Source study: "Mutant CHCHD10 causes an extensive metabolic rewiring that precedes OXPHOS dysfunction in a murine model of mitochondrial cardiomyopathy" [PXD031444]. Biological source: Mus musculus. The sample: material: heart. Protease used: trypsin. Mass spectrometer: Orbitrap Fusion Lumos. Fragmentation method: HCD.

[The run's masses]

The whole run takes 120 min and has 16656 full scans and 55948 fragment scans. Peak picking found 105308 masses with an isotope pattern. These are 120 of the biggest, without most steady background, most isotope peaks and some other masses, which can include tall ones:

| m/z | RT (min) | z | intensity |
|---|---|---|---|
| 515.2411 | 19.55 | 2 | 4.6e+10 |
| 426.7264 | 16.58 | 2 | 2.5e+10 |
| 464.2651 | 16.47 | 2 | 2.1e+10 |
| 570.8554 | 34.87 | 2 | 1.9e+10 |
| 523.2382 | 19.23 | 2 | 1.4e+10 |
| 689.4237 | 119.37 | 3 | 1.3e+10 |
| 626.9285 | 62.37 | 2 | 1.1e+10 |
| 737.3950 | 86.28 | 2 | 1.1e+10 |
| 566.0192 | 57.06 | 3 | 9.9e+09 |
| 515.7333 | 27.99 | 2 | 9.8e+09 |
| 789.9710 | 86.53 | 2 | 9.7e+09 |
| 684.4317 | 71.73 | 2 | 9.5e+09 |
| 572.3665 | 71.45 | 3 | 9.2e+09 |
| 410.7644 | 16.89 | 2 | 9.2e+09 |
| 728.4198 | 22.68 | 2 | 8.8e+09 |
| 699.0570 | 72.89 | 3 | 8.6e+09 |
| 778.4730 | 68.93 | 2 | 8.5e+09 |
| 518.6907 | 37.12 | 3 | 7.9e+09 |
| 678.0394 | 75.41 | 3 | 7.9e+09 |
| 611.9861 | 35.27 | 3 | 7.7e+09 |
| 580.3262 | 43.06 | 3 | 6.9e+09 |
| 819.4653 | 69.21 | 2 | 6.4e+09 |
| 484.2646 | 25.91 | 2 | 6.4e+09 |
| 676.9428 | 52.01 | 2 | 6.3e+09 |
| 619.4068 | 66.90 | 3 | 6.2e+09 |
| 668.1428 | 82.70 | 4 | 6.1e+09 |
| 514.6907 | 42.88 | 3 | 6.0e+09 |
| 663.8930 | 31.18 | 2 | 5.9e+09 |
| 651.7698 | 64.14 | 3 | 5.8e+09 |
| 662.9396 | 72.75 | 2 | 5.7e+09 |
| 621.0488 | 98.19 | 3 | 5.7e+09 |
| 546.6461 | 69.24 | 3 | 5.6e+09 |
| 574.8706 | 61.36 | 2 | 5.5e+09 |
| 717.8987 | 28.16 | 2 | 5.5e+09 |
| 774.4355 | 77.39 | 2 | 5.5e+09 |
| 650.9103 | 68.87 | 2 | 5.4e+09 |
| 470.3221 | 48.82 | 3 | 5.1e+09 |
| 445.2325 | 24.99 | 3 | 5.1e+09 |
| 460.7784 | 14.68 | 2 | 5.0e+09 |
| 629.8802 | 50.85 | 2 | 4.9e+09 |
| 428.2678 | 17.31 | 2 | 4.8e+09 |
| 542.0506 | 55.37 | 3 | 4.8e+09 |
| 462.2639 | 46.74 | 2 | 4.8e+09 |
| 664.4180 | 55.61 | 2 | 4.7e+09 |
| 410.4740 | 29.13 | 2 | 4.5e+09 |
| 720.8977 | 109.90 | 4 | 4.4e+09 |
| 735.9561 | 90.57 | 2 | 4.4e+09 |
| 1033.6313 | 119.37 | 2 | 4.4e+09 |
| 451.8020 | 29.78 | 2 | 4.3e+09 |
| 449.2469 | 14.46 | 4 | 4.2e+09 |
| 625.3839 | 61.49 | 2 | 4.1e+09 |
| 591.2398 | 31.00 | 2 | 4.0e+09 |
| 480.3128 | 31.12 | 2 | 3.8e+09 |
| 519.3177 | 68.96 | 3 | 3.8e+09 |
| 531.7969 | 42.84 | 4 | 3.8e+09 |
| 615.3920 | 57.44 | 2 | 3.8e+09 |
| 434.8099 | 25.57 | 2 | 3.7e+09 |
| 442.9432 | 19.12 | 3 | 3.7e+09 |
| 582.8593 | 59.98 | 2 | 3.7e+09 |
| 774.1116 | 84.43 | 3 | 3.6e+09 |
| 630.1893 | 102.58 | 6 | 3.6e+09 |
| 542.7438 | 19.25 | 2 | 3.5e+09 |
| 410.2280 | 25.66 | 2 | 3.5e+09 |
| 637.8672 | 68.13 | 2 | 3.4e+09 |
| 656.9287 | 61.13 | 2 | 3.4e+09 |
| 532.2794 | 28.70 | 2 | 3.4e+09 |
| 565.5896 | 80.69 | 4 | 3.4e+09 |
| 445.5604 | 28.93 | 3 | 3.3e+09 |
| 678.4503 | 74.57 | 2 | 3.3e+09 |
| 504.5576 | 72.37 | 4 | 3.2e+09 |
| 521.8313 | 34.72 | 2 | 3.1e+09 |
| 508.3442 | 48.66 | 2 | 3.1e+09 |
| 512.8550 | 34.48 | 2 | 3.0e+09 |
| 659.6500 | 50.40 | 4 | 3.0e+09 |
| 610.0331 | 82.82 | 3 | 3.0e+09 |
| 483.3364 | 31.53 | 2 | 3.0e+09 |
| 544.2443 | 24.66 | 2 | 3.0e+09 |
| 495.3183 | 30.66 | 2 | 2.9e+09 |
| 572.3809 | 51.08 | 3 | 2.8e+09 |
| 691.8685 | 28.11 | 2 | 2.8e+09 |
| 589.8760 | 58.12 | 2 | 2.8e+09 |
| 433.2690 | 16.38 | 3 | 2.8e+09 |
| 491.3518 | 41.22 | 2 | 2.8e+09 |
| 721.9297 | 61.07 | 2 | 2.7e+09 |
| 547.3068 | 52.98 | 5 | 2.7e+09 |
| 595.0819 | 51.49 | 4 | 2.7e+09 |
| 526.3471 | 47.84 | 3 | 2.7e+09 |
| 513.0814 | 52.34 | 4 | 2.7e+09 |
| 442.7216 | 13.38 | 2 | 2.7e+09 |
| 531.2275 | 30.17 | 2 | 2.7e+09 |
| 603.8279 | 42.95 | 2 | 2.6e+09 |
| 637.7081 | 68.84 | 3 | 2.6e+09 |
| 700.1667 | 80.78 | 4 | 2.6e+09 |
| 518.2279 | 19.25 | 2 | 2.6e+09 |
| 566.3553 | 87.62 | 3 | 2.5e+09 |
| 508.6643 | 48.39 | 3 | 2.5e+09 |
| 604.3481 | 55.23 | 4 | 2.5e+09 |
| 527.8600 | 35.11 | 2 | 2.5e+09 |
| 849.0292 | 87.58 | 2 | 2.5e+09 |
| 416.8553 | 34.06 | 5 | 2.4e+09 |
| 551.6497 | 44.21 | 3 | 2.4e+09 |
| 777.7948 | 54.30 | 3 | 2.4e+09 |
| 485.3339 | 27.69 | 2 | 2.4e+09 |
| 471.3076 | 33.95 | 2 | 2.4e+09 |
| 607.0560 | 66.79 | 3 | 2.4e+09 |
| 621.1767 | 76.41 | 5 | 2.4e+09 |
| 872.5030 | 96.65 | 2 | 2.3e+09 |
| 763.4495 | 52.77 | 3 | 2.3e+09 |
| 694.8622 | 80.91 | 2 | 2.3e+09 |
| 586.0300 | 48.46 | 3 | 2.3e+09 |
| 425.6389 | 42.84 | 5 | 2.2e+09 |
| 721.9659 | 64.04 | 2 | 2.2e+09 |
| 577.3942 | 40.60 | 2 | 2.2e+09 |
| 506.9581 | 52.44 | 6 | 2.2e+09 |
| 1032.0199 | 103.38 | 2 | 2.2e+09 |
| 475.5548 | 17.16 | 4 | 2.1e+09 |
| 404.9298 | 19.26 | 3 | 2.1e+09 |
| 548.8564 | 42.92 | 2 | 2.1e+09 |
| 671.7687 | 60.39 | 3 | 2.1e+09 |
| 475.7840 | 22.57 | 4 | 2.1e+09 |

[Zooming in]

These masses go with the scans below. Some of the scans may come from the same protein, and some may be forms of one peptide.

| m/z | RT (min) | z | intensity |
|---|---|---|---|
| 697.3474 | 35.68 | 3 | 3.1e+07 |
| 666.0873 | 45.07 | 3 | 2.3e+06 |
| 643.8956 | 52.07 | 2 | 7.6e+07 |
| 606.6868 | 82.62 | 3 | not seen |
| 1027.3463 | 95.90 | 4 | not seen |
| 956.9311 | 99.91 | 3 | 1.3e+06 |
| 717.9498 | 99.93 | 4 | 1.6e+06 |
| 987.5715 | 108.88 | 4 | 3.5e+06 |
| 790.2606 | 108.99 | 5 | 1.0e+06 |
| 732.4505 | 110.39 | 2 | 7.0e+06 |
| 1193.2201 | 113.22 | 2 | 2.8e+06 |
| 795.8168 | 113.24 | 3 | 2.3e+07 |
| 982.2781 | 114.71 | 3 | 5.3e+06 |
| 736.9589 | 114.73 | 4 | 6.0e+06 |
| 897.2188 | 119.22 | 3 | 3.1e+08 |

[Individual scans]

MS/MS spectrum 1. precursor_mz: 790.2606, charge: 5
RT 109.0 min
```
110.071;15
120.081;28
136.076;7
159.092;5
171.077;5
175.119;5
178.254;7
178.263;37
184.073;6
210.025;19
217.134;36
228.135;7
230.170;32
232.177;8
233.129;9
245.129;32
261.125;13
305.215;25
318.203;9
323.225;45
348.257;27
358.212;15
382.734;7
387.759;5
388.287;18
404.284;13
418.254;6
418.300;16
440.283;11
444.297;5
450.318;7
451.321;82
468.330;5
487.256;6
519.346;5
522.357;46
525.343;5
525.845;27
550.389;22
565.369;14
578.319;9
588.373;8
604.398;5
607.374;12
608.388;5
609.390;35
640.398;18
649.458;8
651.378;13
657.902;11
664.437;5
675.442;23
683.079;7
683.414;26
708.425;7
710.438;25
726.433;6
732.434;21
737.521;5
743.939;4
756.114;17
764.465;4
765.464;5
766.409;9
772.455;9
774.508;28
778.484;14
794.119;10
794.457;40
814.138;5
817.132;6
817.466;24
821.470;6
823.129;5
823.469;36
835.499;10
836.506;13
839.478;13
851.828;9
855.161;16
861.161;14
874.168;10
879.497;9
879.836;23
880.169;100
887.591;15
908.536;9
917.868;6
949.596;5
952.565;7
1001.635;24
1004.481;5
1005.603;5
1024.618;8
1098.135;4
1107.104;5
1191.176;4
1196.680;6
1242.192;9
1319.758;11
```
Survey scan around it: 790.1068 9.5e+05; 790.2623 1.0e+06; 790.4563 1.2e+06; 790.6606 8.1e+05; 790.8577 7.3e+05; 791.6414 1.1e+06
Interpretation: [+304.2071]-K[+304.2071]VVDYTTAK[+304.2071]EFADSLGIPFLETSAK[+304.2071] (0.99)
From: Ras-related protein Rab-1A (Rab1a, P62821)
Identified fragments: Imm-F (120.081) | Imm-Y (136.076) | internal PF-CO (217.134) | internal PF (245.129) | cleaved tag (305.215) | internal IPF (358.212) | y1 (451.321) | b3++ (468.330) | internal PFLE (487.256) | y2 (522.357) | b4++ (525.845) | b5++ (607.374) | y3 (609.390) | b9+++ (640.398) | b6++ (657.902) | b10+++ (683.414) | b7++ (708.425) | y4 (710.438) | b11+++ (732.434) | b1 (737.521) | b8++ (743.939) | b12+++ (756.114) | b13+++ (794.457) | y5-H2O (821.470) | b14+++ (823.469) | y5 (839.478) | b15+++ (861.161) | b16+++ (880.169) | b17+++ (917.868) | y6 (952.565) | b10++ (1024.618) | b11++ (1098.135) | b13++ (1191.176) | y8 (1196.680) | b16++ (1319.758)

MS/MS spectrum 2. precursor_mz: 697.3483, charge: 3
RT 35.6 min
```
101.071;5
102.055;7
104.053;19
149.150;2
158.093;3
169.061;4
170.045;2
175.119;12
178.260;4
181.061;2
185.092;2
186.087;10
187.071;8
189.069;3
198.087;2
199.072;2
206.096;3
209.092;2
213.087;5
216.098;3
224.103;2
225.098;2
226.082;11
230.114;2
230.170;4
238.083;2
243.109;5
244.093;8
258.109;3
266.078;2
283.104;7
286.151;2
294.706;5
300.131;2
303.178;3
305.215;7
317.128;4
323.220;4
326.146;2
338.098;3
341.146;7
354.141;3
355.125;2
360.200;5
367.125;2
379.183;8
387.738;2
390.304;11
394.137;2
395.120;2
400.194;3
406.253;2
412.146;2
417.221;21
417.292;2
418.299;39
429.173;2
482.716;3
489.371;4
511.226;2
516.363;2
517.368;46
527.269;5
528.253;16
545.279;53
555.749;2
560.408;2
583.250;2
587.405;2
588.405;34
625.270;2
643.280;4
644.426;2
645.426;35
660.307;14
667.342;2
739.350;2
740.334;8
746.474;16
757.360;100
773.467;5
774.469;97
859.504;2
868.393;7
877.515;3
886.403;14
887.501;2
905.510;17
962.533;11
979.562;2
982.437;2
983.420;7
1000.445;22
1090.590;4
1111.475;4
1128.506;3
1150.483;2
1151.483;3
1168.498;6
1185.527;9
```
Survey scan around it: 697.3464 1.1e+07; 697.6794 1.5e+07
Interpretation: [+304.2071]-LVAGEMGQNEPDQGGQR (0.99)
From: 3-hydroxyacyl-CoA dehydrogenase type-2 (Hsd17b10, A2AFQ2)
Identified fragments: Imm-Q (101.071) | Imm-E (102.055) | Imm-M (104.053) | y1-NH3 (158.093) | internal GE-H2O (169.061) | y1 (175.119) | internal PD-CO (185.092) | internal GQ (186.087) | internal GE (187.071) | internal MG (189.069) | internal PD (213.087) | internal NE-CO (216.098) | internal NE-H2O (226.082) | internal QN (243.109) | internal NE (244.093) | internal AGE (258.109) | y2-NH3 (286.151) | internal GQN (300.131) | y2 (303.178) | cleaved tag (305.215) | internal MGQ (317.128) | internal NEP (341.146) | y3 (360.200) | y7++ (379.183) | a1 (390.304) | y4-NH3 (400.194) | y4 (417.221) | b1 (418.299) | internal GQNE (429.173) | a2 (489.371) | b2 (517.368) | y5-NH3 (528.253) | y5 (545.279) | y10-H2O++ (555.749) | a3 (560.408) | internal PDQGGQ (583.250) | b3 (588.405) | y6-NH3 (643.280) | b4 (645.426) | y6 (660.307) | y7-H2O (739.350) | y7-NH3 (740.334) | a5 (746.474) | y7 (757.360) | b5 (774.469) | y8-H2O (868.393) | a6 (877.515) | y8 (886.403) | b6-H2O (887.501) | b6 (905.510) | b7 (962.533) | y9-H2O (982.437) | y9-NH3 (983.420) | y9 (1000.445) | b8 (1090.590) | y10-NH3 (1111.475) | y10 (1128.506) | y11-NH3 (1168.498) | y11 (1185.527)

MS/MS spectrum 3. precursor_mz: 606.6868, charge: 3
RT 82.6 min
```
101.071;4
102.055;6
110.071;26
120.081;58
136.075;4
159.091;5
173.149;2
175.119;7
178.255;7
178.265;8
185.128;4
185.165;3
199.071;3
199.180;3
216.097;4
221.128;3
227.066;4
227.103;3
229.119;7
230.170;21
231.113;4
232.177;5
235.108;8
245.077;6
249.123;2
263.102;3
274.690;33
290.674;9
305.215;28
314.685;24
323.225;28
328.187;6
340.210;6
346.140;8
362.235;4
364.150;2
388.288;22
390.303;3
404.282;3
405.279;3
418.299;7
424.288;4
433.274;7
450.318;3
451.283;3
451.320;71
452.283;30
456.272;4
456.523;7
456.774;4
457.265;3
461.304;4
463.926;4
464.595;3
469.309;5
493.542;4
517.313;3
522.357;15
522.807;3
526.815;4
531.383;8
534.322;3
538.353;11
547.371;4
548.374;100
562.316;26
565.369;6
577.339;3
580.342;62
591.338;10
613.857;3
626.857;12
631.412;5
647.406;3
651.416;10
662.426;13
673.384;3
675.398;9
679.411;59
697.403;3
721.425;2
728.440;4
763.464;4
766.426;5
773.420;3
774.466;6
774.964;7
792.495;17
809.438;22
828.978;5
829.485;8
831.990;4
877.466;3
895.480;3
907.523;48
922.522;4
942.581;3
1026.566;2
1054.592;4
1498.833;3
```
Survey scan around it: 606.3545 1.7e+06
Interpretation: [+304.2071]-FQVLDFTNPK[+304.2071] isolated at M+1 (0.90)
From: Large ribosomal subunit protein uL1m (Mrpl1, Q99N96)
Identified fragments: Imm-Q (101.071) | Imm-F (120.081) | internal TN (216.097) | internal FT-CO (221.128) | internal LD (229.119) | internal FT-H2O (231.113) | internal DF-CO (235.108) | internal FT (249.123) | internal DF (263.102) | y2++ (274.690) | cleaved tag (305.215) | internal VLD (328.187) | internal DFT-H2O (346.140) | internal DFT (364.150) | a1 (424.288) | y1 (451.320) | b1 (452.283) | y2 (548.374) | b2 (580.342) | a3 (651.416) | b3 (679.411) | y4 (763.464) | b4 (792.495) | b5 (907.523) | b6 (1054.592)

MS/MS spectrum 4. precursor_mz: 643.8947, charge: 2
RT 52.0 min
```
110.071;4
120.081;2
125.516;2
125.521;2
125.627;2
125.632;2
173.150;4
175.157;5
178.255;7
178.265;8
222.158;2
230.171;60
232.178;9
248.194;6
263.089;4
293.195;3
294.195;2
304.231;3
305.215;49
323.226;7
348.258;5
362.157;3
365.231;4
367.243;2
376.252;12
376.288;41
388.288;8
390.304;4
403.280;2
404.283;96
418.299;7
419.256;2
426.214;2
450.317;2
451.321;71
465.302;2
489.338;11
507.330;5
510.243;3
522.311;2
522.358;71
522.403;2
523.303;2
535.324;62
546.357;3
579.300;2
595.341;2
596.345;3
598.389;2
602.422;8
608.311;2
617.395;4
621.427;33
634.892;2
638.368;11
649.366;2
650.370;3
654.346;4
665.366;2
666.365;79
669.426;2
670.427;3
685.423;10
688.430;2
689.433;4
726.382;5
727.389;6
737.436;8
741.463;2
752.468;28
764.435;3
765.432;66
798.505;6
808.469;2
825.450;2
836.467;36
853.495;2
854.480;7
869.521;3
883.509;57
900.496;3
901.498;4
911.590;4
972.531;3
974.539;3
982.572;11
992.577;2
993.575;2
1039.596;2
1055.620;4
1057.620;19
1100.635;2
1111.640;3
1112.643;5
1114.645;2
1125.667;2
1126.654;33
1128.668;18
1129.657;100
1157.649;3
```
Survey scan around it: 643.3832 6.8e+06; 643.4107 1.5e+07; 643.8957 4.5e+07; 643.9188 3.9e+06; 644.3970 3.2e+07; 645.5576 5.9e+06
Interpretation: no peptide assigned

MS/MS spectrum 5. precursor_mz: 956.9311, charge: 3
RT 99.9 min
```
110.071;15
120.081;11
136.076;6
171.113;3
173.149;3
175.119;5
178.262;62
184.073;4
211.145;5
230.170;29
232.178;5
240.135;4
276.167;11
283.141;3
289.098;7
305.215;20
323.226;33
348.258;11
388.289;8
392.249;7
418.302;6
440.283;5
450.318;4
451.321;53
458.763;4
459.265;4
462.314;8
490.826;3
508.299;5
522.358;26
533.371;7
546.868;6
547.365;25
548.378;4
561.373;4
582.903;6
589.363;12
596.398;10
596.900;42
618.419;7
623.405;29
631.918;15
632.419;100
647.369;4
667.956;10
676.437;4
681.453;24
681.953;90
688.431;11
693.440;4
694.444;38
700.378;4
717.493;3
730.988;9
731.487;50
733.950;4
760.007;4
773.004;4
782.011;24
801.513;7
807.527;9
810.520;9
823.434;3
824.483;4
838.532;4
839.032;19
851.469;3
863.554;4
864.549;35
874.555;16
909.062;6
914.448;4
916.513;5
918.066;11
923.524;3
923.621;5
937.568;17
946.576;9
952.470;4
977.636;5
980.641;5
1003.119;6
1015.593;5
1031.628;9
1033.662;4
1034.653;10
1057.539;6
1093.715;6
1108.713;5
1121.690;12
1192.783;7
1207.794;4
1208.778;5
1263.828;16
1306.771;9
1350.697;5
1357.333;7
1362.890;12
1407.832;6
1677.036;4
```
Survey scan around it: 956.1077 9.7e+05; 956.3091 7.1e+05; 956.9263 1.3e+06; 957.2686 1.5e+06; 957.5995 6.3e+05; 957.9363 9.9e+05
Interpretation: [+304.2071]-SVK[+304.2071]GLVAVVTGGASGLGLATAK[+304.2071] (0.99)
From: 3-hydroxyacyl-CoA dehydrogenase type-2 (Hsd17b10, A2AFQ2)
Identified fragments: internal GL (171.113) | cleaved tag (305.215) | b1 (392.249) | y1 (451.321) | b3++ (462.314) | b4++ (490.826) | y2 (522.358) | b5++ (547.365) | b6++ (596.900) | y3 (623.405) | b7++ (632.419) | y4-H2O (676.437) | b8++ (681.953) | y4 (694.444) | b9++ (731.487) | b10-H2O++ (773.004) | b10++ (782.011) | b11-H2O++ (801.513) | y5 (807.527) | b11++ (810.520) | b12++ (839.032) | y6 (864.549) | b13++ (874.555) | b14-H2O++ (909.062) | b14++ (918.066) | b3 (923.621) | b15-H2O++ (937.568) | b15++ (946.576) | y7 (977.636) | b4 (980.641) | b16++ (1003.119) | b17++ (1031.628) | y8 (1034.653) | b5 (1093.715) | y9 (1121.690) | b6 (1192.783) | b7 (1263.828) | y12 (1306.771) | b8 (1362.890)

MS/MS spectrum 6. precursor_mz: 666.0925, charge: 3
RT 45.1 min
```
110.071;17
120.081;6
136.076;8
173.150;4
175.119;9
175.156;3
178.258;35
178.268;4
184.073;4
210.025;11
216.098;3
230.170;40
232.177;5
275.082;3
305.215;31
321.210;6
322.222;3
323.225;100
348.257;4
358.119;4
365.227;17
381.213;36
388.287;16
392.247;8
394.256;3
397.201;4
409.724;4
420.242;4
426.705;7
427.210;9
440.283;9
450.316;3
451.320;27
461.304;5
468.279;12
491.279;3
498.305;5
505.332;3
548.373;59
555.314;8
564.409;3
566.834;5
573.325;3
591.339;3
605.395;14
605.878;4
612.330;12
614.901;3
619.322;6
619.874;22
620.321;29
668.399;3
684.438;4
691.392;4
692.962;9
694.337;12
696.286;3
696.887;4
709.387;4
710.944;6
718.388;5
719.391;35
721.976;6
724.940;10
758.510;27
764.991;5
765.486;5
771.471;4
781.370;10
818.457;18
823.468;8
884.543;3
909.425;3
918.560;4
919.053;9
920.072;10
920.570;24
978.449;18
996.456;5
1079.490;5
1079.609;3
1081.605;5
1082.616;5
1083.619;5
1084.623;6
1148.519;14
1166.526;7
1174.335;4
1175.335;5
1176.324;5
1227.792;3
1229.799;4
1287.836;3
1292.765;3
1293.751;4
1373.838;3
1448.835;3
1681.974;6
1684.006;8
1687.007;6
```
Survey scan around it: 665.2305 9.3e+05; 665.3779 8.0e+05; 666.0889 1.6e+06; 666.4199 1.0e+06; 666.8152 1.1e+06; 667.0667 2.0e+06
Interpretation: [+304.2071]-YSGPPK[+304.2071]PLPK[+304.2071] (0.90)
From: NPC intracellular cholesterol transporter 1 (Npc1, O35604)
Identified fragments: Imm-Y (136.076) | cleaved tag (305.215) | a1 (440.283) | y1 (451.320) | b1 (468.279) | y2 (548.373) | b2 (555.314) | b3 (612.330) | b6++ (619.874) | b7++ (668.399) | internal GPPK[+304.2071] (684.438) | y7++ (692.962) | b4 (709.387) | b8++ (724.940) | y4 (758.510) | y9++ (764.991) | y9++ iso1 (765.486)

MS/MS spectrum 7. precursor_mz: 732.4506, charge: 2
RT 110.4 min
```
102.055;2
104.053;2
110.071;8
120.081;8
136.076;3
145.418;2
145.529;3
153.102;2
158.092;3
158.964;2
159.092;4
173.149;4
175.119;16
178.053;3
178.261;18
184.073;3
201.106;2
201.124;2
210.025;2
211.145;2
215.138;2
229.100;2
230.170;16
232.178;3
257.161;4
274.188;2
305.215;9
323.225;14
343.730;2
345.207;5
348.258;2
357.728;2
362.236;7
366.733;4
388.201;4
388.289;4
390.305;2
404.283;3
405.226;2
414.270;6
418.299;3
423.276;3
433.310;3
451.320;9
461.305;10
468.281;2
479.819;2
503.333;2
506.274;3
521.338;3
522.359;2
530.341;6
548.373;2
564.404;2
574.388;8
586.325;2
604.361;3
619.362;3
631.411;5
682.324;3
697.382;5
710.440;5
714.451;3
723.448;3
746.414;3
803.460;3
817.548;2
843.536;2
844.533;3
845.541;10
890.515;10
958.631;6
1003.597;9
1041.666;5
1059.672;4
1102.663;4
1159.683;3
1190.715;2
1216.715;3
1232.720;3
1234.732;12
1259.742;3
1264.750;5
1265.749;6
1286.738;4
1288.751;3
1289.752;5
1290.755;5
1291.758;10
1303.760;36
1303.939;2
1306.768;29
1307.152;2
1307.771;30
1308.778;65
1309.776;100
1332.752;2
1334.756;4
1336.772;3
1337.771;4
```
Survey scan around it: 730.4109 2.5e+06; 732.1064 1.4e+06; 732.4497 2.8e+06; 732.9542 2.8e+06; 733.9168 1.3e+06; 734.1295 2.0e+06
Interpretation: [+304.2071]-GVLGTILTMVR (0.99)
From: Dicarboxylate carrier UCP2 (Ucp2, P70406) (or a close relative)
Identified fragments: Imm-M (104.053) | y1-NH3 (158.092) | y1 (175.119) | y2-NH3 (257.161) | y2 (274.188) | cleaved tag (305.215) | b1 (362.236) | y3-NH3 (388.201) | y3 (405.226) | a2 (433.310) | b2 (461.305) | y4 (506.274) | b3 (574.388) | y5 (619.362) | b4 (631.411) | b5-H2O (714.451) | precursor-H2O++ (723.448) | a6 (817.548) | b6 (845.541) | y8 (890.515) | b7 (958.631) | y9 (1003.597) | b8-H2O (1041.666) | b8 (1059.672) | y10 (1102.663) | b9 (1190.715)

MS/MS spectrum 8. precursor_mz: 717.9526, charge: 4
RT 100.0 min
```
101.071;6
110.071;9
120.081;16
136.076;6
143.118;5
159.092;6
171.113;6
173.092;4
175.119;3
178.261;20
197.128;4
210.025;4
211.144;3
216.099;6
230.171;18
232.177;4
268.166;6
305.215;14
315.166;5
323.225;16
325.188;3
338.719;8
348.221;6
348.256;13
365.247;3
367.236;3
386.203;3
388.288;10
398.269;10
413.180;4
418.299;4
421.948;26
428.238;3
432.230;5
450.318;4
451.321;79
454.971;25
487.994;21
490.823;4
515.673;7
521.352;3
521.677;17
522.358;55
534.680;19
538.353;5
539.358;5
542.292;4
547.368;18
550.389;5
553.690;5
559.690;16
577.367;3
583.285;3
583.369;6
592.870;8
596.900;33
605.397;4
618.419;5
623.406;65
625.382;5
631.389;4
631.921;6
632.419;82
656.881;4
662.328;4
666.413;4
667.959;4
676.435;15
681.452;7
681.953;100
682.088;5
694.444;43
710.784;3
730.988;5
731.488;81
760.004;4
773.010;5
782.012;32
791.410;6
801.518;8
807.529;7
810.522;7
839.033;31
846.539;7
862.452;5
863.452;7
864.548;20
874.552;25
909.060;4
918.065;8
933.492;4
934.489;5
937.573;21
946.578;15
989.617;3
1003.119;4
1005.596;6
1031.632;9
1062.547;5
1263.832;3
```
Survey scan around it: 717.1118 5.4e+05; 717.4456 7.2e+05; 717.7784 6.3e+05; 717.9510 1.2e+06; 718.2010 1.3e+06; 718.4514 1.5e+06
The same neutral mass as scan 5, at another charge and at about the same time. Recurring here: that scan's b16++, b17++, y1, y2, y3, y4, y5 and y6.
Interpretation: [+304.2071]-SVK[+304.2071]GLVAVVTGGASGLGLATAK[+304.2071] (0.99)
From: 3-hydroxyacyl-CoA dehydrogenase type-2 (Hsd17b10, A2AFQ2)
Identified fragments: internal GL-CO (143.118) | internal GL (171.113) | internal AT (173.092) | internal TGG (216.099) | cleaved tag (305.215) | internal VTGG (315.166) | y4-H2O++ (338.719) | y1 (451.321) | b4++ (490.823) | y2 (522.358) | b5++ (547.368) | b6++ (596.900) | y3-H2O (605.397) | y3 (623.406) | y11++ (625.382) | b7++ (632.419) | y4-H2O (676.435) | b8++ (681.953) | y4 (694.444) | b9++ (731.488) | b10-H2O++ (773.010) | b10++ (782.012) | b11-H2O++ (801.518) | y5 (807.529) | b11++ (810.522) | b12++ (839.033) | y6-H2O (846.539) | y6 (864.548) | b13++ (874.552) | b14-H2O++ (909.060) | b14++ (918.065) | b15-H2O++ (937.573) | b15++ (946.578) | b16++ (1003.119) | b17++ (1031.632) | b7 (1263.832)

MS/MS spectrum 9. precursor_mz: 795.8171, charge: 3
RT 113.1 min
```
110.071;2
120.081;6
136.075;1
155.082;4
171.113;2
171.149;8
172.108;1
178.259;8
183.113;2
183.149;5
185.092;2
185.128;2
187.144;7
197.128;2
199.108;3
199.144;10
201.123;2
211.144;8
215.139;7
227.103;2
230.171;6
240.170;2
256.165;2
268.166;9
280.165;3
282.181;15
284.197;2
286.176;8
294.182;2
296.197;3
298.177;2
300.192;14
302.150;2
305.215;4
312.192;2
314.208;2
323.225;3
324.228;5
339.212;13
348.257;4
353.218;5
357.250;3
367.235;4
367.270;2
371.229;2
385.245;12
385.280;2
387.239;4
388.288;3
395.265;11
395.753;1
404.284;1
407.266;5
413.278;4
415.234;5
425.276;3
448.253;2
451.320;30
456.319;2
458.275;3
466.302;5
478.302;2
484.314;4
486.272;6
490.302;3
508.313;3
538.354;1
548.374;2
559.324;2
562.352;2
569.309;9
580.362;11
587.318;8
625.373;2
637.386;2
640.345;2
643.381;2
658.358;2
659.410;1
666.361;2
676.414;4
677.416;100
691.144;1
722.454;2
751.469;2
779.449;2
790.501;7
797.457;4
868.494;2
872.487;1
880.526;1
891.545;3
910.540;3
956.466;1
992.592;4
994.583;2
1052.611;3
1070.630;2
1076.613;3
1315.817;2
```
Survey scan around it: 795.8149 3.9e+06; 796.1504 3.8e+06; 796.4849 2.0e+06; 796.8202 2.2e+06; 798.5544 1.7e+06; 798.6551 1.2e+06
Interpretation: VVTIAPGLFATPLLTTLPEK[+304.2071] (0.99)
From: 3-hydroxyacyl-CoA dehydrogenase type-2 (Hsd17b10, A2AFQ2)
Identified fragments: Imm-F (120.081) | internal PG (155.082) | internal GL (171.113) | a2 (171.149) | internal VT-H2O (183.113) | internal PL-CO (183.149) | internal IA (185.128) | internal TI-CO (187.144) | internal TI-H2O (197.128) | internal TP (199.108) | b2 (199.144) | internal VT (201.123) | internal PL (211.144) | internal TI (215.139) | internal PE (227.103) | internal PGL (268.166) | b3-H2O (282.181) | internal TIA (286.176) | internal TPL-H2O (294.182) | internal VTI-H2O (296.197) | b3 (300.192) | cleaved tag (305.215) | internal TPL (312.192) | internal VTI (314.208) | internal PLL (324.228) | y3++ (339.212) | internal VTIA (385.245) | a4 (385.280) | y4-NH3++ (387.239) | b4-H2O (395.265) | y4++ (395.753) | b4 (413.278) | internal PGLF (415.234) | internal TPLL (425.276) | y1 (451.320) | a5 (456.319) | b5-H2O (466.302) | b5 (484.314) | internal PGLFA (486.272) | y2-H2O (562.352) | y2 (580.362) | internal PGLFAT (587.318) | y3-H2O (659.410) | y3 (677.416) | b8 (751.469) | y4 (790.501) | b9-H2O (880.526) | y5 (891.545) | y6 (992.592) | b11-H2O (1052.611) | b11 (1070.630) | y9 (1315.817)

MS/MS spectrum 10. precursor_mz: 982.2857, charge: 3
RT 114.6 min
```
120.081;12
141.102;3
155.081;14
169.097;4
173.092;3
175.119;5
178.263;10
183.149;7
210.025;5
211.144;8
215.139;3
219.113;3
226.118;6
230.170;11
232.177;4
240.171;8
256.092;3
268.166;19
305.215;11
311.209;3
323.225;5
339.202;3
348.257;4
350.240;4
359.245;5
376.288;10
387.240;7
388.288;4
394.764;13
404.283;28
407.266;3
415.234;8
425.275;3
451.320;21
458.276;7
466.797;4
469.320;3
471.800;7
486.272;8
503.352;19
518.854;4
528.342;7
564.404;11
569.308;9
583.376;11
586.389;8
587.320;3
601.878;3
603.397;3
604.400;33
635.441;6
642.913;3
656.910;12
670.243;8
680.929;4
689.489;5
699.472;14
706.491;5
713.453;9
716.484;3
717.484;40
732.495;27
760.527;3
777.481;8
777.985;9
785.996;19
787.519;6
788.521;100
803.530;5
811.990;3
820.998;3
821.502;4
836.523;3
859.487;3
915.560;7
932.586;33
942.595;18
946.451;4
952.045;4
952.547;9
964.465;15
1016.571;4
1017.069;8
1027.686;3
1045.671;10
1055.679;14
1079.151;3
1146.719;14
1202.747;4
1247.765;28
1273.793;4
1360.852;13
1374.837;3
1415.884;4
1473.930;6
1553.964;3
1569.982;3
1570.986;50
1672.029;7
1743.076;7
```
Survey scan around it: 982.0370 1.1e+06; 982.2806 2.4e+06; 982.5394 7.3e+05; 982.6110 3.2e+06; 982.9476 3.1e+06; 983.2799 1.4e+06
Interpretation: [+304.2071]-VVTIAPGLFATPLLTTLPEK[+304.2071]VR (0.90)
From: 3-hydroxyacyl-CoA dehydrogenase type-2 (Hsd17b10, A2AFQ2)
Identified fragments: Imm-F (120.081) | internal AP-CO (141.102) | internal PG (155.081) | internal AP (169.097) | internal AT (173.092) | y1 (175.119) | internal PL-CO (183.149) | internal PL (211.144) | internal TI (215.139) | internal FA (219.113) | internal APG (226.118) | internal PGL (268.166) | cleaved tag (305.215) | internal IAPG (339.202) | a1 (376.288) | b1 (404.283) | internal PGLF (415.234) | internal TPLL (425.275) | y5++ (466.797) | internal PGLFA (486.272) | b2 (503.352) | b3-H2O (586.389) | internal PGLFAT (587.320) | b3 (604.400) | y9++ (680.929) | a4 (689.489) | b4-H2O (699.472) | y3 (706.491) | b4 (717.484) | a5 (760.527) | y11-NH3++ (777.481) | y11-NH3++ iso1 (777.985) | y11++ (785.996) | b5 (788.521) | y12++ (836.523) | y5-NH3 (915.560) | y5 (932.586) | b7 (942.595) | a8 (1027.686) | y6 (1045.671) | b8 (1055.679) | y17++ (1079.151) | y7 (1146.719) | b9 (1202.747) | y8 (1247.765) | b10 (1273.793) | y9 (1360.852) | b11 (1374.837) | y10 (1473.930) | y11-NH3 (1553.964) | y11 (1570.986) | y12 (1672.029) | y13 (1743.076)

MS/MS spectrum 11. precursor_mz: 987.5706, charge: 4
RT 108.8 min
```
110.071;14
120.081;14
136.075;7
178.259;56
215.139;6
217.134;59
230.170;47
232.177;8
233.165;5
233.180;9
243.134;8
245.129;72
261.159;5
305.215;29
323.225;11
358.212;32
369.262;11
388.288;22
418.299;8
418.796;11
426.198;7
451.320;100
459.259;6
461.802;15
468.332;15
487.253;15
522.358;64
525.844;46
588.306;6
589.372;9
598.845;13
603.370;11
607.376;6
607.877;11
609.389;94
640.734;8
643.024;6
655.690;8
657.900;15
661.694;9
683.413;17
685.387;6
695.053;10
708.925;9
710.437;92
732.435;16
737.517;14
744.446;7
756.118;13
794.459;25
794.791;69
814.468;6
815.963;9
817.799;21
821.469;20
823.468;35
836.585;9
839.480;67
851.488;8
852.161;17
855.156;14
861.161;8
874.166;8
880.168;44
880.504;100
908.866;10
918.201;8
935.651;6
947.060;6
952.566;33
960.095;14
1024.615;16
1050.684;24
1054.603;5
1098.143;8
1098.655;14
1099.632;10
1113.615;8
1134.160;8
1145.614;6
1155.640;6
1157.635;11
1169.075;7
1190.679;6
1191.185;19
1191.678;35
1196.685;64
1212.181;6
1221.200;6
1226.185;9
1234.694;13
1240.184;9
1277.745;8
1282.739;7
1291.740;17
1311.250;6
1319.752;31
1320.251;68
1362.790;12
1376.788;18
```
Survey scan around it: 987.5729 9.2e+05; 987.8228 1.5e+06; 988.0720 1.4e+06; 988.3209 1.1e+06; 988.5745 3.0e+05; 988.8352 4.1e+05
The same neutral mass as scan 1, in a different charge state and at about the same time. The peaks in common include scan 1's b16+++, y1, y2, y3, y4, y5, y6 and y8.
Interpretation: [+304.2071]-K[+304.2071]VVDYTTAK[+304.2071]EFADSLGIPFLETSAK[+304.2071] (0.99)
From: Ras-related protein Rab-1A (Rab1a, P62821)
Identified fragments: Imm-F (120.081) | Imm-Y (136.075) | internal LE-CO (215.139) | internal PF-CO (217.134) | internal FL-CO (233.165) | internal LE (243.134) | internal PF (245.129) | internal FL (261.159) | cleaved tag (305.215) | internal IPF (358.212) | b1++ (369.262) | b2++ (418.796) | y1 (451.320) | b3++ (468.332) | internal PFLE (487.253) | y2 (522.358) | b4++ (525.844) | internal PFLET (588.306) | y8++ (598.845) | b5++ (607.376) | y3 (609.389) | b6++ (657.900) | b10+++ (683.413) | y4 (710.437) | b11+++ (732.435) | b1 (737.517) | b12+++ (756.118) | b13+++ (794.459) | b13+++ iso1 (794.791) | y5-H2O (821.469) | b14+++ (823.468) | b2 (836.585) | y5 (839.480) | b15+++ (861.161) | b16+++ (880.168) | b16+++ iso1 (880.504) | b3 (935.651) | y6 (952.566) | b9++ (960.095) | b10++ (1024.615) | b4 (1050.684) | b11++ (1098.143) | y7 (1099.632) | b13++ (1191.185) | b13++ iso1 (1191.678) | y8 (1196.685) | b14-NH3++ (1226.185) | b14++ (1234.694) | b16++ (1319.752) | b16++ iso1 (1320.251)

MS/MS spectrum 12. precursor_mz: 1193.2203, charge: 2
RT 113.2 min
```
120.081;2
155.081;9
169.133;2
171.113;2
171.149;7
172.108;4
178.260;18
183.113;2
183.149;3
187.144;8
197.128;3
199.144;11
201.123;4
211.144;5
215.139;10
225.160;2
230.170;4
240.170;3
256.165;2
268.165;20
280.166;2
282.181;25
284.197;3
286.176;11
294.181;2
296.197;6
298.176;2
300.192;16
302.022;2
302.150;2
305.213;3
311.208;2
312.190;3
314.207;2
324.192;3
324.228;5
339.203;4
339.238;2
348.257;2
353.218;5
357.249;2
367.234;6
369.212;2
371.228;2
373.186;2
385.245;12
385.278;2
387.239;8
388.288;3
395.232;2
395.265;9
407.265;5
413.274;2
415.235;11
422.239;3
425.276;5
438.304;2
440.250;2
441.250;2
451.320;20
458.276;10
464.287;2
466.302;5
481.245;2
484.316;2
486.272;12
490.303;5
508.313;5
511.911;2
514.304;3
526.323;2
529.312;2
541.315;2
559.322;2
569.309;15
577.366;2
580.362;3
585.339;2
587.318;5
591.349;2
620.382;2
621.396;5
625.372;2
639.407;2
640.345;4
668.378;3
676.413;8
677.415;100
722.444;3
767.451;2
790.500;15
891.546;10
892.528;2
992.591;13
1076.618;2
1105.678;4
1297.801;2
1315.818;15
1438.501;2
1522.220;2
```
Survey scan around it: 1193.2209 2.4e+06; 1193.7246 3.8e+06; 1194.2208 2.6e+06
Same neutral mass as scan 9, in a different charge state and at about the same time. The peaks in common include that scan's b5, y1, y2, y3, y4, y5, y6 and y9.
Interpretation: VVTIAPGLFATPLLTTLPEK[+304.2071] (0.99)
From: 3-hydroxyacyl-CoA dehydrogenase type-2 (Hsd17b10, A2AFQ2)
Identified fragments: Imm-F (120.081) | internal PG (155.081) | internal GL (171.113) | a2 (171.149) | internal VT-H2O (183.113) | internal PL-CO (183.149) | internal TI-CO (187.144) | internal TI-H2O (197.128) | b2 (199.144) | internal VT (201.123) | internal PL (211.144) | internal TI (215.139) | internal PGL (268.165) | b3-H2O (282.181) | internal TIA (286.176) | internal TPL-H2O (294.181) | internal VTI-H2O (296.197) | b3 (300.192) | cleaved tag (305.213) | internal TPL (312.190) | internal VTI (314.207) | internal PLL (324.228) | internal IAPG (339.203) | internal VTIA (385.245) | a4 (385.278) | b4-H2O (395.265) | b4 (413.274) | internal PGLF (415.235) | internal TPLL (425.276) | y1 (451.320) | b5-H2O (466.302) | b5 (484.316) | internal PGLFA (486.272) | internal PLLTT (526.323) | y2 (580.362) | internal PGLFAT (587.318) | b7-H2O (620.382) | internal PLLTTL (639.407) | y3 (677.415) | y4 (790.500) | y5 (891.546) | y6 (992.591) | y7 (1105.678) | y9-H2O (1297.801) | y9 (1315.818)

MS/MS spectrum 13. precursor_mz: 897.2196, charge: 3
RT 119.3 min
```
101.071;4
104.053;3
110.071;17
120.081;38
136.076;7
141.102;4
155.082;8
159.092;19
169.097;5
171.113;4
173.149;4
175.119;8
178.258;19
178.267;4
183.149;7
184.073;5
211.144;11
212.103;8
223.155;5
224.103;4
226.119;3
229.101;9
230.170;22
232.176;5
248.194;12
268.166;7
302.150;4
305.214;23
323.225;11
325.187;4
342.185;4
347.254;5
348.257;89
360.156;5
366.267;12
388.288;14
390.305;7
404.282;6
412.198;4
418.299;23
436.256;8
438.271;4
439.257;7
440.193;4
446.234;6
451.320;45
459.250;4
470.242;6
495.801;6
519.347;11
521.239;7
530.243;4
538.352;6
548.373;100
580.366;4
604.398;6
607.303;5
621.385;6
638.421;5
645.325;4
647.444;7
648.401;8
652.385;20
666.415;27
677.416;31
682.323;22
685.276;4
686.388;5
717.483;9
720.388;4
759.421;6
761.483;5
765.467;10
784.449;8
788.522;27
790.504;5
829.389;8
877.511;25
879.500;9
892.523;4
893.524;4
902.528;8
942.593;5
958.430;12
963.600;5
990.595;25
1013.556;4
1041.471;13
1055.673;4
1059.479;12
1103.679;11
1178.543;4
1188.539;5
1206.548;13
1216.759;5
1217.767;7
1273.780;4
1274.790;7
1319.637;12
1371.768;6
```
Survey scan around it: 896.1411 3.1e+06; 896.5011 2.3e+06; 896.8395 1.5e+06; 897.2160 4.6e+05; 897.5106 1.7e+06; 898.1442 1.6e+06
Against scan 9, this peptide measures about 304.21 Da heavier. Recurring here: that scan's y1, y2, y3 and y4. Moved by the same mass: scan 9's b3 to 604.398, b4 to 717.483, b5 to 788.522, b8 to 1055.673.
Interpretation: [+304.2071]-VVTIAPGLFATPLLTTLPEK[+304.2071] (0.99)
From: 3-hydroxyacyl-CoA dehydrogenase type-2 (Hsd17b10, A2AFQ2)
Identified fragments: Imm-F (120.081) | cleaved tag (305.214) | b1 (404.282) | y1 (451.320) | y2 (580.366) | b3 (604.398) | y3 (677.416) | b4 (717.483) | b5 (788.522) | y4 (790.504) | b7 (942.593) | b8 (1055.673) | b10 (1273.780)

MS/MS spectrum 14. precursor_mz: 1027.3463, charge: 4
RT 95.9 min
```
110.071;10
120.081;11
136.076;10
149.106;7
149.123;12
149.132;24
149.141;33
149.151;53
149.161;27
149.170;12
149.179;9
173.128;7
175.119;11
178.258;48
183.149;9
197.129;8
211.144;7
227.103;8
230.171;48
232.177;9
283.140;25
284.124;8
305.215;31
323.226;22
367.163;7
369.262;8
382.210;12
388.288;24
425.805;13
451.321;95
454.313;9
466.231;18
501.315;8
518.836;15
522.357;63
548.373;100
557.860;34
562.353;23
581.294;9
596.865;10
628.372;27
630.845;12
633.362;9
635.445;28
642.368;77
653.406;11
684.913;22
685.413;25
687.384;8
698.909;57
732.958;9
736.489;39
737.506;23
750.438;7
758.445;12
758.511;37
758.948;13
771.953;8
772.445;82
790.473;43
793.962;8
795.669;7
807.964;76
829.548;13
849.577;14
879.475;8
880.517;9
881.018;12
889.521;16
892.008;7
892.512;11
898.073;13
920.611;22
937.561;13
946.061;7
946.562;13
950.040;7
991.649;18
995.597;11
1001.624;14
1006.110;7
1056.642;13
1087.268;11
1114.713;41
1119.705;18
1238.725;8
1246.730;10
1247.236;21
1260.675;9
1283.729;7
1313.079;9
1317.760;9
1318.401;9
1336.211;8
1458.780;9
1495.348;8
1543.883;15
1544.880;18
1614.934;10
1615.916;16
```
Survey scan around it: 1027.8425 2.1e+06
Interpretation: [+304.2071]-K[+304.2071]LGESC[+57.0215]IFAPANVTSEK[+304.2071]EIQAALTLAK[+304.2071] (0.99)
From: 3-hydroxyacyl-CoA dehydrogenase type-2 (Hsd17b10, A2AFQ2)
Identified fragments: Imm-F (120.081) | internal PAN (283.140) | cleaved tag (305.215) | b1++ (369.262) | internal PANV (382.210) | b2++ (425.805) | y1 (451.321) | b3++ (454.313) | b4++ (518.836) | y2 (522.357) | b5++ (562.353) | b6-H2O++ (633.362) | y3 (635.445) | b6++ (642.368) | b7++ (698.909) | y4 (736.489) | b8++ (772.445) | b9++ (807.964) | y5 (849.577) | b11++ (892.008) | b11++ iso1 (892.512) | y6 (920.611) | y7 (991.649) | y8 (1119.705) | y18++ (1246.730) | y18++ iso1 (1247.236) | b6 (1283.729) | b8 (1543.883) | b8 iso1 (1544.880)

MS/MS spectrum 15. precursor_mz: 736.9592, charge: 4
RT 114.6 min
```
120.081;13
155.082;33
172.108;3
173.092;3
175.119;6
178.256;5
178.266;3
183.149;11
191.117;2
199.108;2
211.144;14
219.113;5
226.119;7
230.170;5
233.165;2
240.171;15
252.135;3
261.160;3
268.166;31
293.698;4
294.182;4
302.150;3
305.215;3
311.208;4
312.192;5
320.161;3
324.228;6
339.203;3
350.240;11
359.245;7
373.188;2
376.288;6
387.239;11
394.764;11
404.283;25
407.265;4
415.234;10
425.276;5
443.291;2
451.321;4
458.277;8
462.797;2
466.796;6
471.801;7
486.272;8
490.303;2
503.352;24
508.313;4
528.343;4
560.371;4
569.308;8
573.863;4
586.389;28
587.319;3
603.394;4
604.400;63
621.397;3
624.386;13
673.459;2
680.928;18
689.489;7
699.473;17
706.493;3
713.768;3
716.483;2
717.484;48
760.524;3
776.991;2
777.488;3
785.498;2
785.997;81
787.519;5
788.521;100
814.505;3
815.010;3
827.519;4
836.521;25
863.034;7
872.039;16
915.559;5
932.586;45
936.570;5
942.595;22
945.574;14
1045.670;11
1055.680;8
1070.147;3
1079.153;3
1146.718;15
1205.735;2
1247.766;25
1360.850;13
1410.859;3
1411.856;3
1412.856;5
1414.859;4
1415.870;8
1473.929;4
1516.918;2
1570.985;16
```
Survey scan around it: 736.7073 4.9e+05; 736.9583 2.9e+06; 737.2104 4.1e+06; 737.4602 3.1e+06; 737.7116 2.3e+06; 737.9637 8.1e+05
The same neutral mass as scan 10, at another charge and at about the same time. Shared peaks include that scan's y8, y9, y9++, y10, y11, y11++, y12++ and y17++.
Interpretation: [+304.2071]-VVTIAPGLFATPLLTTLPEK[+304.2071]VR (0.99)
From: 3-hydroxyacyl-CoA dehydrogenase type-2 (Hsd17b10, A2AFQ2)
Identified fragments: Imm-F (120.081) | internal PG (155.082) | internal AT (173.092) | y1 (175.119) | internal PL-CO (183.149) | internal FA-CO (191.117) | internal TP (199.108) | internal PL (211.144) | internal FA (219.113) | internal APG (226.119) | internal LF-CO (233.165) | internal LF (261.160) | internal PGL (268.166) | internal TPL-H2O (294.182) | internal FAT-H2O (302.150) | cleaved tag (305.215) | internal TPL (312.192) | internal FAT (320.161) | internal PLL (324.228) | internal IAPG (339.203) | a1 (376.288) | b1 (404.283) | internal PGLF (415.234) | internal TPLL (425.276) | y5++ (466.796) | internal PGLFA (486.272) | b2 (503.352) | y7++ (573.863) | b3-H2O (586.389) | internal PGLFAT (587.319) | b3 (604.400) | y8++ (624.386) | y9++ (680.928) | a4 (689.489) | b4-H2O (699.473) | y3 (706.493) | b4 (717.484) | a5 (760.524) | y11-H2O++ (776.991) | y11-NH3++ (777.488) | y11++ (785.997) | b5 (788.521) | y12-H2O++ (827.519) | y12++ (836.521) | y13-H2O++ (863.034) | y13++ (872.039) | y5-NH3 (915.559) | y5 (932.586) | y14-H2O++ (936.570) | b7 (942.595) | y14++ (945.574) | y6 (1045.670) | b8 (1055.680) | y17-H2O++ (1070.147) | y17++ (1079.153) | y7 (1146.718) | y8 (1247.766) | y9 (1360.850) | y10 (1473.929) | y11 (1570.985)

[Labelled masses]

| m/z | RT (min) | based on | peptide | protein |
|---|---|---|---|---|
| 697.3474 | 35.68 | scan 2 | [+304.2071]-LVAGEMGQNEPDQGGQR | Hsd17b10 |
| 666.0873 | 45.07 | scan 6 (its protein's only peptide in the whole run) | [+304.2071]-YSGPPK[+304.2071]PLPK[+304.2071] | Npc1 (rests on one peptide) |
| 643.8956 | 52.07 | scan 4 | unassigned | - |
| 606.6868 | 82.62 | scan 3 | [+304.2071]-FQVLDFTNPK[+304.2071] isolated at M+1 | Mrpl1 |
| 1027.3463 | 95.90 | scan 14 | [+304.2071]-K[+304.2071]LGESC[+57.0215]IFAPANVTSEK[+304.2071]EIQAALTLAK[+304.2071] | Hsd17b10 |
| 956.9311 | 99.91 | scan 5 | [+304.2071]-SVK[+304.2071]GLVAVVTGGASGLGLATAK[+304.2071] | Hsd17b10 |
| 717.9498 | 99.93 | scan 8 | [+304.2071]-SVK[+304.2071]GLVAVVTGGASGLGLATAK[+304.2071] | Hsd17b10 |
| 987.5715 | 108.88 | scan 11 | [+304.2071]-K[+304.2071]VVDYTTAK[+304.2071]EFADSLGIPFLETSAK[+304.2071] | Rab1a |
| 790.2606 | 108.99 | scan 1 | [+304.2071]-K[+304.2071]VVDYTTAK[+304.2071]EFADSLGIPFLETSAK[+304.2071] | Rab1a |
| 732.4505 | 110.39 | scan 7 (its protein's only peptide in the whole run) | [+304.2071]-GVLGTILTMVR | Ucp2 (or a close relative) (rests on one peptide) |
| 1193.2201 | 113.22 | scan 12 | VVTIAPGLFATPLLTTLPEK[+304.2071] | Hsd17b10 |
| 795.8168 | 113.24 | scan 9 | VVTIAPGLFATPLLTTLPEK[+304.2071] | Hsd17b10 |
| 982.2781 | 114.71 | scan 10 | [+304.2071]-VVTIAPGLFATPLLTTLPEK[+304.2071]VR | Hsd17b10 |
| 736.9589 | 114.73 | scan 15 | [+304.2071]-VVTIAPGLFATPLLTTLPEK[+304.2071]VR | Hsd17b10 |
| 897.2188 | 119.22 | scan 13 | [+304.2071]-VVTIAPGLFATPLLTTLPEK[+304.2071] | Hsd17b10 |

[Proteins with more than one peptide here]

- Scans 2, 5, 8, 9, 10, 12, 13, 14 and 15: 5 peptides of 3-hydroxyacyl-CoA dehydrogenase type-2 (Hsd17b10, A2AFQ2). These scans cover residues 7-28, 53-79, 141-157 and 203-224 of its 271 residues.